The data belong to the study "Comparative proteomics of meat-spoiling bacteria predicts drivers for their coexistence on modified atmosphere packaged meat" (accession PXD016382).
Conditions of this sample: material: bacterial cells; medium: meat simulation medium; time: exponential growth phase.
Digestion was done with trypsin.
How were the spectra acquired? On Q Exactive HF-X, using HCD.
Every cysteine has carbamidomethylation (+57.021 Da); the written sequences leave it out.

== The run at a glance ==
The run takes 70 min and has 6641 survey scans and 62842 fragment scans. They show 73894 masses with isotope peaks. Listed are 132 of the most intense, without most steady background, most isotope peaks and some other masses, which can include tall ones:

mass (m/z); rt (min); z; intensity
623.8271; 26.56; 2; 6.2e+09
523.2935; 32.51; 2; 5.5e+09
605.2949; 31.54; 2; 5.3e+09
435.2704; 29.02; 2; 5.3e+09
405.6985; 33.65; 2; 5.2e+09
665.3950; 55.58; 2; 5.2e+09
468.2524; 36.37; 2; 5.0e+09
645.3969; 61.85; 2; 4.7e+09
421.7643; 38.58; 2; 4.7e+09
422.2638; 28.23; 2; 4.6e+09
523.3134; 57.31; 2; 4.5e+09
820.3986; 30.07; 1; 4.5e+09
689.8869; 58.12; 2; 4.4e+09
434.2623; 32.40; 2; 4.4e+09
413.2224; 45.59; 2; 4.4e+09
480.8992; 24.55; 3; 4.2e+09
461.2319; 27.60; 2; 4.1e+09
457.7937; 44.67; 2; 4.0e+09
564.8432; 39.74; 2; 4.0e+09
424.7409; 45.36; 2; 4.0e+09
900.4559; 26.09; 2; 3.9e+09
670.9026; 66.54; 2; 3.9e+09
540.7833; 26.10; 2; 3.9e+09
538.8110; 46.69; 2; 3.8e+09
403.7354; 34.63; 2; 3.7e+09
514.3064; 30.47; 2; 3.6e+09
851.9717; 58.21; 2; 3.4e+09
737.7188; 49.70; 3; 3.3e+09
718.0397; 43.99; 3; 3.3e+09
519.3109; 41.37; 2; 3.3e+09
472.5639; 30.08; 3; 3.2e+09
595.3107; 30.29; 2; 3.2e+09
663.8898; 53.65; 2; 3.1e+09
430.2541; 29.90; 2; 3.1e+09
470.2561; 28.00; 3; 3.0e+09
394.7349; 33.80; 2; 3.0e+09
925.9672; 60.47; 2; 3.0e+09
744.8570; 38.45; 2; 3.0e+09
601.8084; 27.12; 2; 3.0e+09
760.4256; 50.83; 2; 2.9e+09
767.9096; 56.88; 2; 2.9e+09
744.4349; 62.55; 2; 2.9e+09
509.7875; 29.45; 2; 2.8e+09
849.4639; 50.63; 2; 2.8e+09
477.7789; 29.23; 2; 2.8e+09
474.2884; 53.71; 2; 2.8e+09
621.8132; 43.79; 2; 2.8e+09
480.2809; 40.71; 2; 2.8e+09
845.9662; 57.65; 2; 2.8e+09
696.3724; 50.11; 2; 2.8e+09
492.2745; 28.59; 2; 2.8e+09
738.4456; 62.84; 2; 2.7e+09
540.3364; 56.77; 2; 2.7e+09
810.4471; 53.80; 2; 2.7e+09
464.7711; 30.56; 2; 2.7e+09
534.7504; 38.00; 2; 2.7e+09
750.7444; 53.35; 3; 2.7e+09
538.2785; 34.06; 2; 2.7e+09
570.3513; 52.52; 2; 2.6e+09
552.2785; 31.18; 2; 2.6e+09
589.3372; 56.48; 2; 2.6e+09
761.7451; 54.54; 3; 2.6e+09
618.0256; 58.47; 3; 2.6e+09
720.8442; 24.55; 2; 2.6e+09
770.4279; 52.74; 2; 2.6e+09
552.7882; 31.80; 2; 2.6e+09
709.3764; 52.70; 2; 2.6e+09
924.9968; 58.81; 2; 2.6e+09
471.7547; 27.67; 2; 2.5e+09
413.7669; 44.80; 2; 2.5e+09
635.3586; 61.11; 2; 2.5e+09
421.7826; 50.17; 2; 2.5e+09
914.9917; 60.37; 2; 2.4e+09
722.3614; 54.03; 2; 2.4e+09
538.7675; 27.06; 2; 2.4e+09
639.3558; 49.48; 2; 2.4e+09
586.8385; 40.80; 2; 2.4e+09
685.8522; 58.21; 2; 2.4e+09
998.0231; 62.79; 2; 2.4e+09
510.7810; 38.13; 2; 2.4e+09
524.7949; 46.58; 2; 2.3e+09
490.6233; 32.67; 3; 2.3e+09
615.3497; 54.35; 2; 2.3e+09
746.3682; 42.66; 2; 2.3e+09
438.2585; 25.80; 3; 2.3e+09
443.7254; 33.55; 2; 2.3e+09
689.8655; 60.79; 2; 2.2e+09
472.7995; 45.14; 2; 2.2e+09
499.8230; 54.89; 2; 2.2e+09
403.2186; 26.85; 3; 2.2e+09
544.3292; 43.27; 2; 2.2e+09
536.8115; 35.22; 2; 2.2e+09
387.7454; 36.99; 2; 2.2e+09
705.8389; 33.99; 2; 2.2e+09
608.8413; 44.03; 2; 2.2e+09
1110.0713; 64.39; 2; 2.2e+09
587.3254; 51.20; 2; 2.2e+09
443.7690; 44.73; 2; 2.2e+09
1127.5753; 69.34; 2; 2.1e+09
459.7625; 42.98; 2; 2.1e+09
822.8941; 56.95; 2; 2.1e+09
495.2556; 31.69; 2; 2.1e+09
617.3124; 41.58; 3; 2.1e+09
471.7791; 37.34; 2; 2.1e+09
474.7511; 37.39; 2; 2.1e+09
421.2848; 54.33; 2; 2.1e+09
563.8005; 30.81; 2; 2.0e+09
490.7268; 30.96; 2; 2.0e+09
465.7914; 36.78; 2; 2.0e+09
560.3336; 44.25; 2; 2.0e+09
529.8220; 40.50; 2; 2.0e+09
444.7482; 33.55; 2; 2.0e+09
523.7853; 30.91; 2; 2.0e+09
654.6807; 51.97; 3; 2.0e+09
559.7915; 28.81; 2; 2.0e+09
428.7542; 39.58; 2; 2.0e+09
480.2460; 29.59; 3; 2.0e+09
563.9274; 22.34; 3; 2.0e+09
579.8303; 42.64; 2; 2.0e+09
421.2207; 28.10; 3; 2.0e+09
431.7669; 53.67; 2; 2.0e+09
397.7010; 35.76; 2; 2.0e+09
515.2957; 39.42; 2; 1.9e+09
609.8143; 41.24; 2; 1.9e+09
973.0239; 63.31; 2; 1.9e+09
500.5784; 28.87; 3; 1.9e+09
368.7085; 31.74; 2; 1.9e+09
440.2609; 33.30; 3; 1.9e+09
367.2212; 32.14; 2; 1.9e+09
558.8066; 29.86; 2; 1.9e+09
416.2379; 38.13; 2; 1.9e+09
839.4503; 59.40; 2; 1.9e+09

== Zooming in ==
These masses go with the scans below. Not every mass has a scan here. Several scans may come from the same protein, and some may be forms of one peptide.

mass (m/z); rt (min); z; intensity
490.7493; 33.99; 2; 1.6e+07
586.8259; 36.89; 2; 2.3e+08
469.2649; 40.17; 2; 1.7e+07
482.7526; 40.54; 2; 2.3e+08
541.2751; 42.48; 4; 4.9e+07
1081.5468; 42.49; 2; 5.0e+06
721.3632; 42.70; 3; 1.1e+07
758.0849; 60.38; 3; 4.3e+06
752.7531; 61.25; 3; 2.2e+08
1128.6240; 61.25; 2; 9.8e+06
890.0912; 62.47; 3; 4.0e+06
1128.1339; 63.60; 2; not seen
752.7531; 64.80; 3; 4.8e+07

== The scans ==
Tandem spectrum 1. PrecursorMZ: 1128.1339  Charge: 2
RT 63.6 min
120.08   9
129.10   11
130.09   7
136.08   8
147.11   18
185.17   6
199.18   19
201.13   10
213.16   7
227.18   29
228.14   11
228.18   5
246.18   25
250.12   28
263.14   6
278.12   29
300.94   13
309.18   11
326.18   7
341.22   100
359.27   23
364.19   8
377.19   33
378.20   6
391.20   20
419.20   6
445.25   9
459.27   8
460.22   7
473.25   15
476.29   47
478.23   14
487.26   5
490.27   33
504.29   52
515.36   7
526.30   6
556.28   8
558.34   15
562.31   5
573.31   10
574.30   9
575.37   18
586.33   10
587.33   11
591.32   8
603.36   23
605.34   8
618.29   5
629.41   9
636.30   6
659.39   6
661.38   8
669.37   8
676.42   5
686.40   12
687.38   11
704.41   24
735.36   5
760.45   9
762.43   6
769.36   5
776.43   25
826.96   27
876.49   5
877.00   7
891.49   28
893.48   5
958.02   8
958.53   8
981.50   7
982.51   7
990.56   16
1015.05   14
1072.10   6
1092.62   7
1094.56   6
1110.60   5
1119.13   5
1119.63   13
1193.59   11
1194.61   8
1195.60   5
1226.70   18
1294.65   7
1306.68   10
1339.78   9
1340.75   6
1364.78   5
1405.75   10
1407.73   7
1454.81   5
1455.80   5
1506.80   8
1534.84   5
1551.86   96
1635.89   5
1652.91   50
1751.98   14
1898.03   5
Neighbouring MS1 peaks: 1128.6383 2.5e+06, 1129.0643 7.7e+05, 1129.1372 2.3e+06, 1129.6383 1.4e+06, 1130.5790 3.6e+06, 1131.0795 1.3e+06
Call: LLNYVTPDIVHVMMNGVIVK, probability 99%
Interpreted peaks:
- y1 +K, 147.11
- y2 +V, 246.18
- y3 +I, 359.27
- y5 +GV, 515.36
- y6 +N, 629.41
- y7 +M, 760.45
- y8 +M, 891.49
- y9 +V, 990.56
- y11 +VH, 1226.70
- y12 +I, 1339.78
- y13 +D, 1454.81
- y14 +P, 1551.86
- y14++, 776.43
- y15 +T, 1652.91
- y15++, 826.96
- y16 +V, 1751.98
- y16++, 876.49
- y17++ +Y, 958.02
- y18++ +N, 1015.05
- b2 +LL, 227.18
- b3 +N, 341.22
- b4 +Y, 504.29
- b5 +V, 603.36
- b6 +T, 704.41
- b12, 1364.78
- y1-H2O, 129.10
- y1-NH3, 130.09
- y10-NH3, 1110.60
- y11-NH3++, 605.34
- y14-NH3, 1534.84
- y15-NH3, 1635.89
- y17-NH3, 1898.03
- b4-NH3, 487.26
- b5-NH3, 586.33
- b6-H2O, 686.40
- b6-NH3, 687.38
- a2, 199.18
- a4, 476.29
- a6, 676.42
- p-H2O++, 1119.13
- p-NH3++, 1119.63
- internal IV-CO, 185.17
- internal VT, 201.13
- internal IV, 213.16
- internal LN, 228.14
- internal NY-CO, 250.12
- internal YV, 263.14
- internal NY, 278.12
- internal PDI, 326.18
- internal YVT, 364.19
- internal NYV, 377.19
- internal LNY, 391.20
- internal NYVT, 478.23
- internal LNYV, 490.27
- internal PDIVH, 562.31
- internal PDIVHV, 661.38
- immonium Y, 136.08
- y16++ isotope, 877.00
- y13 isotope, 1455.80

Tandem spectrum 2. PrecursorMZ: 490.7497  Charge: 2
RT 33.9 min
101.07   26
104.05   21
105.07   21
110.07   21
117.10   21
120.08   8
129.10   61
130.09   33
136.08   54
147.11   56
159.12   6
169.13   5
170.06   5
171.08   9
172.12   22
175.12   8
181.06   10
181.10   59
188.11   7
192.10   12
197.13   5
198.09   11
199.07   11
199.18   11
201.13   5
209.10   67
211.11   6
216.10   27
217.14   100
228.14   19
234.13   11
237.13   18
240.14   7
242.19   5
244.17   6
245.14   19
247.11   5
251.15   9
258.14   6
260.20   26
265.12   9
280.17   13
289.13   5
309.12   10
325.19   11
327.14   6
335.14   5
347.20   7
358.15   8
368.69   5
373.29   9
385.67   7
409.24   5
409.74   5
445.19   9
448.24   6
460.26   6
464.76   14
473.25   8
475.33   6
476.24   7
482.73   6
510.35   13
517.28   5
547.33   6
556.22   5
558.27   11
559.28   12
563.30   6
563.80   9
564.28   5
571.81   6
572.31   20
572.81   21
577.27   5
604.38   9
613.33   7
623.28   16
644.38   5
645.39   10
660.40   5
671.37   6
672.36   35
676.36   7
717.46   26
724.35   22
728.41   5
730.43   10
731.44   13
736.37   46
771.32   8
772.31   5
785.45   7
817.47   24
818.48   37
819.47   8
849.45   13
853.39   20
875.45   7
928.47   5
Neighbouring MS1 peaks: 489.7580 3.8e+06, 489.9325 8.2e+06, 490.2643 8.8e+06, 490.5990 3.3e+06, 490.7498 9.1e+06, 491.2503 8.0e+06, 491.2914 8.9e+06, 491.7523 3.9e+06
Call: MIIM[+15.9949]EAEK, probability 99%
Interpreted peaks:
- y1 +K, 147.11
- y3 +AE, 347.20
- y4 +E, 476.24
- y5 +M[+15.9949], 623.28
- y6 +I, 736.37
- y6++, 368.69
- y7 +I, 849.45
- b2 +MI, 245.14
- y1-H2O, 129.10
- y1-NH3, 130.09
- y2-H2O, 258.14
- y5-CH4SO, 559.28
- y6-CH4SO, 672.36
- y7-CH4SO, 785.45
- a2, 217.14
- immonium M, 104.05

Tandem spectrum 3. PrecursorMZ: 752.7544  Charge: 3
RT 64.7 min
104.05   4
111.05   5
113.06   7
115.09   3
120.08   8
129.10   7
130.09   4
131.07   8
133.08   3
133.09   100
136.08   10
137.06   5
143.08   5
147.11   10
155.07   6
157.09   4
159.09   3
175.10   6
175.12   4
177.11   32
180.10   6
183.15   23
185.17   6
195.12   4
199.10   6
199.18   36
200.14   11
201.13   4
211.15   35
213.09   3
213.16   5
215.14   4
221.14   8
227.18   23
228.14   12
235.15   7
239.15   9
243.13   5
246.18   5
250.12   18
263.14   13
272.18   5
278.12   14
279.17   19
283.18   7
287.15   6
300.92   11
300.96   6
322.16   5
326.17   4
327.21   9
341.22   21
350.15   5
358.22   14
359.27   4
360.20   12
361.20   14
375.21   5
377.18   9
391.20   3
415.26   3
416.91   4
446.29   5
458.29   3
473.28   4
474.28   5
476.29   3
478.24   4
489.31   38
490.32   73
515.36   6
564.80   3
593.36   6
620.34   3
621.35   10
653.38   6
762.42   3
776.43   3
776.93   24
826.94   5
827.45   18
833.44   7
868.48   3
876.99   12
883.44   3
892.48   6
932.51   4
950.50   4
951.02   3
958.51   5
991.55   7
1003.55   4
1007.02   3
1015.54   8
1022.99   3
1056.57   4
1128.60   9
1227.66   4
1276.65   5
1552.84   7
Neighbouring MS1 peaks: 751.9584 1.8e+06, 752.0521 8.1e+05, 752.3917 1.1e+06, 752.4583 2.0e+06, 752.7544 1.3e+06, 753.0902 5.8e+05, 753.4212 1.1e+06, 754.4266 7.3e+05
Relative to scan 1, the neutral mass is about 0.99 Da heavier. Shared peaks include that scan's b2, b3, y1, y2, y3 and y5. Moved by the same mass, divided by the ion's charge: scan 1's y8 to 892.48, y9 to 991.55, y11 to 1227.66, y14 to 1552.84, y14++ to 776.93.
Call: LLNYVTPDIVHVMMN[+0.9840]GVIVK, probability 90%
Interpreted peaks:
- y1 +K, 147.11
- y2 +V, 246.18
- y3 +I, 359.27
- y5 +GV, 515.36
- y8 +MMN[+0.9840], 892.48
- y9 +V, 991.55
- y10 +H, 1128.60
- y10++, 564.80
- y11 +V, 1227.66
- y14 +PDI, 1552.84
- y14++, 776.93
- y15++ +T, 827.45
- y16++ +V, 876.99
- y17++ +Y, 958.51
- y18++ +N, 1015.54
- b2 +LL, 227.18
- b3 +N, 341.22
- y1-H2O, 129.10
- y1-NH3, 130.09
- y16-NH3++, 868.48
- y18-NH3++, 1007.02
- a2, 199.18
- internal PDI, 326.17
- internal NYV, 377.18
- internal LNY, 391.20
- internal NYVT, 478.24
- immonium M, 104.05
- immonium Y, 136.08

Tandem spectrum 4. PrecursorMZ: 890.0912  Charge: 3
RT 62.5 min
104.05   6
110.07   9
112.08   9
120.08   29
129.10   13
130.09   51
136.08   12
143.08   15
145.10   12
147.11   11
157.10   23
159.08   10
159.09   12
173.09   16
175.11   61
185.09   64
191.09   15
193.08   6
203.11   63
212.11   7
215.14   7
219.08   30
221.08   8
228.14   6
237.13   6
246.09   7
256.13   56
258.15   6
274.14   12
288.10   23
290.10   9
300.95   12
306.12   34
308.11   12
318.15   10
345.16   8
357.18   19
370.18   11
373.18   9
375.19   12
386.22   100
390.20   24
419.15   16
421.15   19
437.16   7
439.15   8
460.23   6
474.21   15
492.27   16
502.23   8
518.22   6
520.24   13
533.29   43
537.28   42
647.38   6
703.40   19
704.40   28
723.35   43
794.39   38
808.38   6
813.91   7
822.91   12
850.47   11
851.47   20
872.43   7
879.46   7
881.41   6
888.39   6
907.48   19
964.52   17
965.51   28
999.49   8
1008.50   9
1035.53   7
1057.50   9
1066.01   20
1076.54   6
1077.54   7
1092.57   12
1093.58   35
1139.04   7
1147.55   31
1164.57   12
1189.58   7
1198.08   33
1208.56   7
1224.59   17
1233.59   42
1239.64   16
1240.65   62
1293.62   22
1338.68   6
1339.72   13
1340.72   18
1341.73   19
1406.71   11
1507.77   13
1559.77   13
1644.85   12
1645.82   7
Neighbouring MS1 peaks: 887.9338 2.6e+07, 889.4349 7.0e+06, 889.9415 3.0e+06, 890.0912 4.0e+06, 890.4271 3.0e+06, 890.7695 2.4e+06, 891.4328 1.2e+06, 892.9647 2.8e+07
Call: TTATYDEEIHTIEEQLAWFNEK, probability 90%
Interpreted peaks:
- y1 +K, 147.11
- y3 +NE, 390.20
- y4 +F, 537.28
- y5 +W, 723.35
- y6 +A, 794.39
- y7 +L, 907.48
- y8 +Q, 1035.53
- y9 +E, 1164.57
- y10 +E, 1293.62
- y11 +I, 1406.71
- y12 +T, 1507.77
- y13 +H, 1644.85
- y13++, 822.91
- y14++ +I, 879.46
- y16++ +EE, 1008.50
- y17++ +D, 1066.01
- y18++ +Y, 1147.55
- y19++ +T, 1198.08
- y20++ +A, 1233.59
- b2 +TT, 203.11
- b3 +A, 274.14
- b4 +T, 375.19
- b15++, 881.41
- y1-H2O, 129.10
- y1-NH3, 130.09
- y2-H2O, 258.15
- y3-NH3, 373.18
- y13-H2O++, 813.91
- y16-H2O++, 999.49
- y18-NH3++, 1139.04
- y19-NH3++, 1189.58
- y20-H2O++, 1224.59
- b2-H2O, 185.09
- b3-H2O, 256.13
- b4-H2O, 357.18
- b5-H2O, 520.24
- b14-H2O++, 808.38
- b18-H2O++, 1057.50
- a2, 175.11
- internal TA-CO, 145.10
- internal TA, 173.09
- internal TI, 215.14
- immonium H, 110.07
- immonium F, 120.08
- immonium Y, 136.08
- immonium W, 159.09

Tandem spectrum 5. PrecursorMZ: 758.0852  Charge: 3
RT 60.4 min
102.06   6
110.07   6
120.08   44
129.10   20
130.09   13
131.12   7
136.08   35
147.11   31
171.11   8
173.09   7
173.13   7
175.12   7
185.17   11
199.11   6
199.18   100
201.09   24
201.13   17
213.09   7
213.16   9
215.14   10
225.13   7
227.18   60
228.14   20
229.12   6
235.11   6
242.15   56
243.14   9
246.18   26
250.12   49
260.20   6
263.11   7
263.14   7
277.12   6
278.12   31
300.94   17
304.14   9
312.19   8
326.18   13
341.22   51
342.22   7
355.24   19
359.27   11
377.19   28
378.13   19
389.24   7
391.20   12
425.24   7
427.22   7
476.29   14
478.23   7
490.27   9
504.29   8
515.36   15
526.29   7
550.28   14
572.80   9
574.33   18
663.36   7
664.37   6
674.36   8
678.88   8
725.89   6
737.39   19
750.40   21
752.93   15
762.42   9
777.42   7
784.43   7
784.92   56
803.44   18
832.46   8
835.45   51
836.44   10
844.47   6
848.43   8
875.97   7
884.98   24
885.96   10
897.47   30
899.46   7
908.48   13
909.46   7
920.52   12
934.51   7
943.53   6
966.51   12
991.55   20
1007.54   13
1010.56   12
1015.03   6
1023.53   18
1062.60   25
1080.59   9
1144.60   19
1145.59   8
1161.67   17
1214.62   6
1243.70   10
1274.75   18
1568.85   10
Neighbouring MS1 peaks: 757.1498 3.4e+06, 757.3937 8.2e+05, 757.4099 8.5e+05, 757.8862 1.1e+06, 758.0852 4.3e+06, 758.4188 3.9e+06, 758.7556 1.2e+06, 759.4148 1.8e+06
Against scan 3, the neutral mass is about 15.99 Da heavier. The peaks in common include scan 3's b2, b3, y1, y2, y3 and y5. Moved by the same mass, divided by the ion's charge: that scan's y8 to 908.48, y9 to 1007.54, y10 to 1144.60, y10++ to 572.80, y14 to 1568.85.
Call: LLNYVTPDIVHVMM[+15.9949]N[+0.9840]GVIVK, probability 90%; LLNYVTPDIVHVM[+15.9949]MN[+0.9840]GVIVK, probability 10%
Interpreted peaks, assuming the first:
- y1 +K, 147.11
- y2 +V, 246.18
- y3 +I, 359.27
- y5 +GV, 515.36
- y7 +M[+15.9949]N[+0.9840], 777.42
- y8 +M, 908.48
- y9 +V, 1007.54
- y10 +H, 1144.60
- y10++, 572.80
- y12++ +IV, 678.88
- y14 +PD, 1568.85
- y14++, 784.92
- y15++ +T, 835.45
- y16++ +V, 884.98
- y17++ +Y, 966.51
- y18++ +N, 1023.53
- b2 +LL, 227.18
- b3 +N, 341.22
- b4 +Y, 504.29
- y1-H2O, 129.10
- y1-NH3, 130.09
- y8-CH4SO, 844.47
- y9-CH4SO, 943.53
- y15-CH4SO++, 803.44
- y16-H2O++, 875.97
- y17-CH4SO++, 934.51
- y18-NH3++, 1015.03
- b7-NH3, 784.43
- b8-NH3, 899.46
- a2, 199.18
- a4, 476.29
- internal PDI, 326.18
- internal NYV, 377.19
- internal LNY, 391.20
- internal PDIV, 425.24
- internal TPDI, 427.22
- internal NYVT, 478.23
- internal LNYV, 490.27
- immonium H, 110.07
- immonium Y, 136.08

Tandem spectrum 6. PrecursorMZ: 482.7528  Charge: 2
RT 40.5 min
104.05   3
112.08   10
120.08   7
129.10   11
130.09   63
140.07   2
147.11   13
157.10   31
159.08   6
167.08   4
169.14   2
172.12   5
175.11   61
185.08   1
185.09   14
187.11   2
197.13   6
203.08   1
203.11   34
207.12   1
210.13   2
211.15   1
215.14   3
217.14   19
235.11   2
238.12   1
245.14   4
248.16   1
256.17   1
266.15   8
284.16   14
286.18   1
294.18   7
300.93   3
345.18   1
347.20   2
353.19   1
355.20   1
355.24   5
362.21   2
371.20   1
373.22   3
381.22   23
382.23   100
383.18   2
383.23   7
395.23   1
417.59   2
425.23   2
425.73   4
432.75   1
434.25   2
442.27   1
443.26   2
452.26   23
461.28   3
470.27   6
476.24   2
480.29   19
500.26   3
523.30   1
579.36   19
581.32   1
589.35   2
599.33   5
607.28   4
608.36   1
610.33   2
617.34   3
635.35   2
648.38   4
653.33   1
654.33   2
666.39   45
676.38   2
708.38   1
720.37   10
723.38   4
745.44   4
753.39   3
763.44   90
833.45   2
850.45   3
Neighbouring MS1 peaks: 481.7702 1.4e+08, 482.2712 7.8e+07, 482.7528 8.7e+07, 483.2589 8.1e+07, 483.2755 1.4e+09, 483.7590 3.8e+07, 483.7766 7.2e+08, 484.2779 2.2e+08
Against scan 2, the neutral mass is about 15.99 Da lighter. The peaks in common include scan 2's b2, y1, y3 and y4. Shifted by that mass: that scan's y5 to 607.28, y6 to 720.37, y7 to 833.45.
Call: MIIMEAEK, probability 99%
Interpreted peaks:
- y1 +K, 147.11
- y3 +AE, 347.20
- y4 +E, 476.24
- y5 +M, 607.28
- y6 +I, 720.37
- y7 +I, 833.45
- b2 +MI, 245.14
- y1-H2O, 129.10
- y1-NH3, 130.09
- a2, 217.14
- immonium M, 104.05
Probably co-isolated: TTPSVVSFK, charge 2, m/z 483.28; its peaks: b2 203.11, y2 294.18, y3 381.22, y4 480.29, y5 579.36, y6 666.39, y7 763.44

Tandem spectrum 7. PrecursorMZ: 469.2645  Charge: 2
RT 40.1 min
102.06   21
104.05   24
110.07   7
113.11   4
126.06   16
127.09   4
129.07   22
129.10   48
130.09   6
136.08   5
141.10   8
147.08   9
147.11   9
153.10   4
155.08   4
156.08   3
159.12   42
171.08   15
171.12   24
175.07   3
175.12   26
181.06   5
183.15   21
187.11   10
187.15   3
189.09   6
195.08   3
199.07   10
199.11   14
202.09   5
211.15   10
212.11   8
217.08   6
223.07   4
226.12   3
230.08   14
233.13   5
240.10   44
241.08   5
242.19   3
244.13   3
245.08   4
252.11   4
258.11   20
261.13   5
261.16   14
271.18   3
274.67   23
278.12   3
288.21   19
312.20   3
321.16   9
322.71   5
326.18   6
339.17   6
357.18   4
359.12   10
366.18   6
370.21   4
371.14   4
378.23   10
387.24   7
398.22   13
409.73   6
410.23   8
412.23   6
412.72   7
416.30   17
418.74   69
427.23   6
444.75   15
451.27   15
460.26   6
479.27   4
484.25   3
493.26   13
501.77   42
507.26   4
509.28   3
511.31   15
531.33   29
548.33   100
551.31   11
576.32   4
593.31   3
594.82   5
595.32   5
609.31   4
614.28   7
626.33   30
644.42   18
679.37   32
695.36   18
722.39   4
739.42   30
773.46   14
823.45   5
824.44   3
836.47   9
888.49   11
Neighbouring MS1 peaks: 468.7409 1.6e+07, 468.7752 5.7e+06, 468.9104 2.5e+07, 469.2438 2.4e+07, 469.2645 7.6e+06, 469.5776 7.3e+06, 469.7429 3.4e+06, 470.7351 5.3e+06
Call: TPLDIHNK, probability 99%
Interpreted peaks:
- y1 +K, 147.11
- y2 +N, 261.16
- y3 +H, 398.22
- y4 +I, 511.31
- y5 +D, 626.33
- y6 +L, 739.42
- y6++, 370.21
- y7 +P, 836.47
- y7++, 418.74
- b2 +TP, 199.11
- b3 +L, 312.20
- b4 +D, 427.23
- y1-H2O, 129.10
- y1-NH3, 130.09
- y2-NH3, 244.13
- y5-NH3, 609.31
- y6-NH3, 722.39
- y7-H2O++, 409.73
- y7-NH3++, 410.23
- a2, 171.12
- p-H2O++, 460.26
- internal PLD, 326.18
- internal DIH, 366.18
- internal LDIH, 479.27
- internal PLDIH, 576.32
- immonium H, 110.07

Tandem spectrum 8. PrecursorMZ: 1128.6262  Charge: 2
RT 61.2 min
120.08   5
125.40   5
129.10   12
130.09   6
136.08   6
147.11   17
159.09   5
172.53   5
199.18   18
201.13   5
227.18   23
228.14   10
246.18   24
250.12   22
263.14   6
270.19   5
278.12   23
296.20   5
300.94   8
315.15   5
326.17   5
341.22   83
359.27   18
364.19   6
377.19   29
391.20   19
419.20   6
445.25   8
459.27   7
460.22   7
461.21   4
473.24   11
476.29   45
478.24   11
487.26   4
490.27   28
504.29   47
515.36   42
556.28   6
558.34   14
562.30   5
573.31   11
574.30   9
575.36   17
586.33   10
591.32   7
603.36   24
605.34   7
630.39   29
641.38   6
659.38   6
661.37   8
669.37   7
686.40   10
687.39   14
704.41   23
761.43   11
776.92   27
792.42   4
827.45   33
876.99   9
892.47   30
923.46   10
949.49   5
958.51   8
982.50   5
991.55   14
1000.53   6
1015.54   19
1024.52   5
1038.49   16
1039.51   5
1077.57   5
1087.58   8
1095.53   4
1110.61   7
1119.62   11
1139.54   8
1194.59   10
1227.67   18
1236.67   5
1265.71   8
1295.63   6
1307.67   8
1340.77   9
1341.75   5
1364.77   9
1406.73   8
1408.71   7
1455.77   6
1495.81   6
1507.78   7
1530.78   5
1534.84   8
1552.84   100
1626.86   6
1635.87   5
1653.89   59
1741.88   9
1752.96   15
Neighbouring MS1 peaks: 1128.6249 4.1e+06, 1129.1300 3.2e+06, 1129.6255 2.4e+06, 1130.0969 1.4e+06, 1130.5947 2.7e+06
The same neutral mass as scan 3, at another charge, but 3 min earlier. Recurring here: scan 3's y9, y11, y14, y14++, y15++, y16++, y17++ and y18++.
Call: LLNYVTPDIVHVMMN[+0.9840]GVIVK, probability 99%
Interpreted peaks:
- y1 +K, 147.11
- y2 +V, 246.18
- y3 +I, 359.27
- y5 +GV, 515.36
- y6 +N[+0.9840], 630.39
- y7 +M, 761.43
- y8 +M, 892.47
- y9 +V, 991.55
- y11 +VH, 1227.67
- y12 +I, 1340.77
- y14 +PD, 1552.84
- y14++, 776.92
- y15 +T, 1653.89
- y15++, 827.45
- y16 +V, 1752.96
- y16++, 876.99
- y17++ +Y, 958.51
- y18++ +N, 1015.54
- b2 +LL, 227.18
- b3 +N, 341.22
- b4 +Y, 504.29
- b5 +V, 603.36
- b6 +T, 704.41
- b11, 1265.71
- b12 +V, 1364.77
- b13 +M, 1495.81
- b14 +M, 1626.86
- b15 +N[+0.9840], 1741.88
- b17++ +GV, 949.49
- y1-H2O, 129.10
- y1-NH3, 130.09
- y14-H2O, 1534.84
- y15-H2O, 1635.87
- b4-NH3, 487.26
- b5-NH3, 586.33
- b6-H2O, 686.40
- b6-NH3, 687.39
- a2, 199.18
- a4, 476.29
- a5, 575.36
- p-H2O++, 1119.62
- internal VT, 201.13
- internal LN, 228.14
- internal NY-CO, 250.12
- internal YV, 263.14
- internal GVI, 270.19
- internal NY, 278.12
- internal PDI, 326.17
- internal YVT, 364.19
- internal NYV, 377.19
- internal LNY, 391.20
- internal NYVT, 478.24
- internal LNYV, 490.27
- internal PDIVH, 562.30
- internal PDIVHV, 661.37
- immonium Y, 136.08

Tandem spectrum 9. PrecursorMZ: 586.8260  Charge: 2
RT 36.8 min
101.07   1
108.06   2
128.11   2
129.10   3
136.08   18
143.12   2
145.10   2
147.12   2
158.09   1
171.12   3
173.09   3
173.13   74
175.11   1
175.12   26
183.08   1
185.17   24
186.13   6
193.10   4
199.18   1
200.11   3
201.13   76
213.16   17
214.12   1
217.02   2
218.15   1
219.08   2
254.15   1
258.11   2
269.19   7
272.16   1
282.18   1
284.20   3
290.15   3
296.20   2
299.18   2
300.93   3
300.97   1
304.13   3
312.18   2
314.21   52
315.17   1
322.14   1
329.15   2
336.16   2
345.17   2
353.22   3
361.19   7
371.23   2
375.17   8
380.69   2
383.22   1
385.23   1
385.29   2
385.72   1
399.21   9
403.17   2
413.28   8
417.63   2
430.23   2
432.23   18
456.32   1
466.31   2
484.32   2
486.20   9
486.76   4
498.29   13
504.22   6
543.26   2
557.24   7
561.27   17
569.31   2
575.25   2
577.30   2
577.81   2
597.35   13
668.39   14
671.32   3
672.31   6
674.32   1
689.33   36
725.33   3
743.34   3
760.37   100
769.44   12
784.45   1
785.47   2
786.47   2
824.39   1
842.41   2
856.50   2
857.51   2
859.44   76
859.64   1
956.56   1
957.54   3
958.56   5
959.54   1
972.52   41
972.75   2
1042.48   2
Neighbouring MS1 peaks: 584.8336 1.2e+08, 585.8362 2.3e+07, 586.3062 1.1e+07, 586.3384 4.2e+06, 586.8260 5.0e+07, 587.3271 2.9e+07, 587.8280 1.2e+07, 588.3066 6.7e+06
Call: SIIVAQEAADR, probability 99%
Interpreted peaks:
- y1 +R, 175.12
- y2 +D, 290.15
- y3 +A, 361.19
- y4 +A, 432.23
- y5 +E, 561.27
- y6 +Q, 689.33
- y6++, 345.17
- y7 +A, 760.37
- y7++, 380.69
- y8 +V, 859.44
- y8++, 430.23
- y9 +I, 972.52
- y9++, 486.76
- b2 +SI, 201.13
- b3 +I, 314.21
- b4 +V, 413.28
- b5 +A, 484.32
- y1-NH3, 158.09
- y5-H2O, 543.26
- y6-H2O, 671.32
- y6-NH3, 672.31
- y6-H2O++, 336.16
- y7-NH3, 743.34
- y8-NH3, 842.41
- b3-H2O, 296.20
- b5-H2O, 466.31
- a2, 173.13
- a4, 385.29
- a5, 456.32
- internal VA-CO, 143.12
- internal VA, 171.12
- internal IV-CO, 185.17
- internal AQ, 200.11
- internal IV, 213.16
- internal QE, 258.11
- internal IVA, 284.20
- internal VAQ, 299.18
- internal AQE, 329.15
- immonium Q, 101.07

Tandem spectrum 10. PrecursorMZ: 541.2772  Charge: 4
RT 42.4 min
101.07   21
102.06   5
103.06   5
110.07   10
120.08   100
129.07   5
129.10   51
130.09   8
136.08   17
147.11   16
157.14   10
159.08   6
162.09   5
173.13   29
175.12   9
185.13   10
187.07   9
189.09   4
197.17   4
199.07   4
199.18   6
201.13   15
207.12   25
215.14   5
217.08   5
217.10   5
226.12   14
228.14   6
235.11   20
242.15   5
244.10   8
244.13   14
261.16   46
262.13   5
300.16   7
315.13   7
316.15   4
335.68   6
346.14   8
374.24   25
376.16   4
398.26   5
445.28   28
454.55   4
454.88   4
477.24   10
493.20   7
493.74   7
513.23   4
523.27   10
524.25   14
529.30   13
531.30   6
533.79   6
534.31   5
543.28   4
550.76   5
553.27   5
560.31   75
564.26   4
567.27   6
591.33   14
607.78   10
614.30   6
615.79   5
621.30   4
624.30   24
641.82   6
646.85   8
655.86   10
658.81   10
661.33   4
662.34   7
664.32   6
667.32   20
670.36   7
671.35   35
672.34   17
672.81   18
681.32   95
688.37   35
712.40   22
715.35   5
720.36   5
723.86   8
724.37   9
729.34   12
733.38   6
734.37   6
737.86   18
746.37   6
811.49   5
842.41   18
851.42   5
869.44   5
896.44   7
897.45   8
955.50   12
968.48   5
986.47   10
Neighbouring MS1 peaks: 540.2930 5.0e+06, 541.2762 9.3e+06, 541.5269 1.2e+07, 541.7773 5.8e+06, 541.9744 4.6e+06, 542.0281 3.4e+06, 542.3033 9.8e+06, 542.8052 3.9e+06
Call: FSEEKVEHFNNLQDALNK, probability 99%
Interpreted peaks:
- y1 +K, 147.11
- y2 +N, 261.16
- y3 +L, 374.24
- y4 +A, 445.28
- y5 +D, 560.31
- y6 +Q, 688.37
- y17+++, 672.34
- b2 +FS, 235.11
- b4 +EE, 493.20
- b5 +K, 621.30
- b6 +V, 720.36
- b8 +EH, 986.47
- b8++, 493.74
- b9++ +F, 567.27
- b10++ +N, 624.30
- b11++ +N, 681.32
- b11+++, 454.55
- b12++ +L, 737.86
- y1-H2O, 129.10
- y1-NH3, 130.09
- y2-NH3, 244.13
- y5-NH3, 543.28
- y6-H2O, 670.36
- y6-NH3, 671.35
- y6-H2O++, 335.68
- b2-H2O, 217.10
- b3-H2O, 346.14
- b10-NH3++, 615.79
- b11-NH3++, 672.81
- a2, 207.12
- internal DA-CO, 159.08
- internal DA, 187.07
- internal SE-CO, 189.09
- internal SE-H2O, 199.07
- internal SE, 217.08
- internal NL, 228.14
- internal LQ, 242.15
- internal QD, 244.10
- internal DAL, 300.16
- internal QDA, 315.13
- internal FNN, 376.16
- internal HFNN, 513.23
- immonium Q, 101.07
- immonium E, 102.06
- immonium H, 110.07
- immonium F, 120.08
- b11+++ isotope, 454.88
Probably co-isolated: IAYAMLQDR, charge 2, m/z 540.79; its peaks: y1 175.12, b2 185.13, y4 531.30, y5 662.34, y6 733.38, y7 896.44

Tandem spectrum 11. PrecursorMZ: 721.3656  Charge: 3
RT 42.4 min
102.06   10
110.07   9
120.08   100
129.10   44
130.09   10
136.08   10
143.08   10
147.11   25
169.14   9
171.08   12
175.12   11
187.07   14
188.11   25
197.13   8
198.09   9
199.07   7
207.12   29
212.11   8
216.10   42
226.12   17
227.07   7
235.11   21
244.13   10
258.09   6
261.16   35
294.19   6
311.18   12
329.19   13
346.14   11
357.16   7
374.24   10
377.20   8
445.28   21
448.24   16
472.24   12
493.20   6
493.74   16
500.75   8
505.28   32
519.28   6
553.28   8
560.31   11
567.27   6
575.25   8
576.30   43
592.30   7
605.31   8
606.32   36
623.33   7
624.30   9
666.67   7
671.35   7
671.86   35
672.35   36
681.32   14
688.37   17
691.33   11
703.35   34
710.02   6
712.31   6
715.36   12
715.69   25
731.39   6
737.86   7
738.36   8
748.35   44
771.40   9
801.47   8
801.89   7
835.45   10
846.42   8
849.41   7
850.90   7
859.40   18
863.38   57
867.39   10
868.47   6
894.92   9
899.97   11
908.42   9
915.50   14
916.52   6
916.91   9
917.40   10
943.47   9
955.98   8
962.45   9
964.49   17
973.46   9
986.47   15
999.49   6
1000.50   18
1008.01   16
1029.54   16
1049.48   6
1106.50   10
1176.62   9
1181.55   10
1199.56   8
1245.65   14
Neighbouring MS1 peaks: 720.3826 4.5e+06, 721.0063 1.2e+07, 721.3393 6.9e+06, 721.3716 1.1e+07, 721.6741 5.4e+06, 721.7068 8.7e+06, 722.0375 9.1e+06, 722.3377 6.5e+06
Same neutral mass as scan 10, in a different charge state and at about the same time. Shared peaks include scan 10's b11++, b12++, y1, y2, y3, y4, y5 and y6.
Call: FSEEKVEHFNNLQDALNK, probability 99%
Interpreted peaks:
- y1 +K, 147.11
- y2 +N, 261.16
- y3 +L, 374.24
- y4 +A, 445.28
- y5 +D, 560.31
- y6 +Q, 688.37
- y8 +NL, 915.50
- y9 +N, 1029.54
- y10 +F, 1176.62
- y13++ +VEH, 771.40
- y14++ +K, 835.45
- y15++ +E, 899.97
- y16++ +E, 964.49
- y17++ +S, 1008.01
- b2 +FS, 235.11
- b4 +EE, 493.20
- b7 +KVE, 849.41
- b8 +H, 986.47
- b8++, 493.74
- b9++ +F, 567.27
- b10++ +N, 624.30
- b11++ +N, 681.32
- b12++ +L, 737.86
- b13++ +Q, 801.89
- b14++ +D, 859.40
- b15++ +A, 894.92
- y1-H2O, 129.10
- y1-NH3, 130.09
- y2-NH3, 244.13
- y16-NH3++, 955.98
- b3-H2O, 346.14
- b14-NH3++, 850.90
- b17-H2O++, 999.49
- a2, 207.12
- p-H2O+++, 715.36
- p-NH3+++, 715.69
- immonium E, 102.06
- immonium H, 110.07
- immonium F, 120.08
- b12++ isotope, 738.36

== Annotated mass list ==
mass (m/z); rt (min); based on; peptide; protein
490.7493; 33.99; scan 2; MIIM[+15.9949]EAEK; DivIVA domain-containing protein (A0AAW9JTH2)
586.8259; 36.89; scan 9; SIIVAQEAADR; DivIVA domain-containing protein (A0AAW9JTH2)
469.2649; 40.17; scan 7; TPLDIHNK; DivIVA domain-containing protein (A0AAW9JTH2)
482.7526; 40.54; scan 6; MIIMEAEK; DivIVA domain-containing protein (A0AAW9JTH2)
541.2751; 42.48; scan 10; FSEEKVEHFNNLQDALNK; DivIVA domain-containing protein (A0AAW9JTH2)
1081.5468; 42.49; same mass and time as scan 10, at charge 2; FSEEKVEHFNNLQDALNK; DivIVA domain-containing protein (A0AAW9JTH2)
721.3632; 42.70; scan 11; FSEEKVEHFNNLQDALNK; DivIVA domain-containing protein (A0AAW9JTH2)
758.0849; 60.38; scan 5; LLNYVTPDIVHVMM[+15.9949]N[+0.9840]GVIVK (site uncertain); sufC
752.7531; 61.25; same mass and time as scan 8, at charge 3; LLNYVTPDIVHVMMN[+0.9840]GVIVK; sufC
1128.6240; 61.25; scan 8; LLNYVTPDIVHVMMN[+0.9840]GVIVK; sufC
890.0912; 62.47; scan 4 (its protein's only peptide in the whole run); TTATYDEEIHTIEEQLAWFNEK; N-acetyltransferase family protein (A0AAW9JSM4) (rests on one peptide)
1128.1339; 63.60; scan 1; LLNYVTPDIVHVMMNGVIVK; sufC
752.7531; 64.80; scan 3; LLNYVTPDIVHVMMN[+0.9840]GVIVK; sufC

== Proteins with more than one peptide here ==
- Scans 2, 6, 7, 9, 10 and 11: 4 peptides of DivIVA domain-containing protein (RAK27_15950, A0AAW9JTH2). These scans cover residues 4-11, 52-80 and 91-98 of its 221 residues.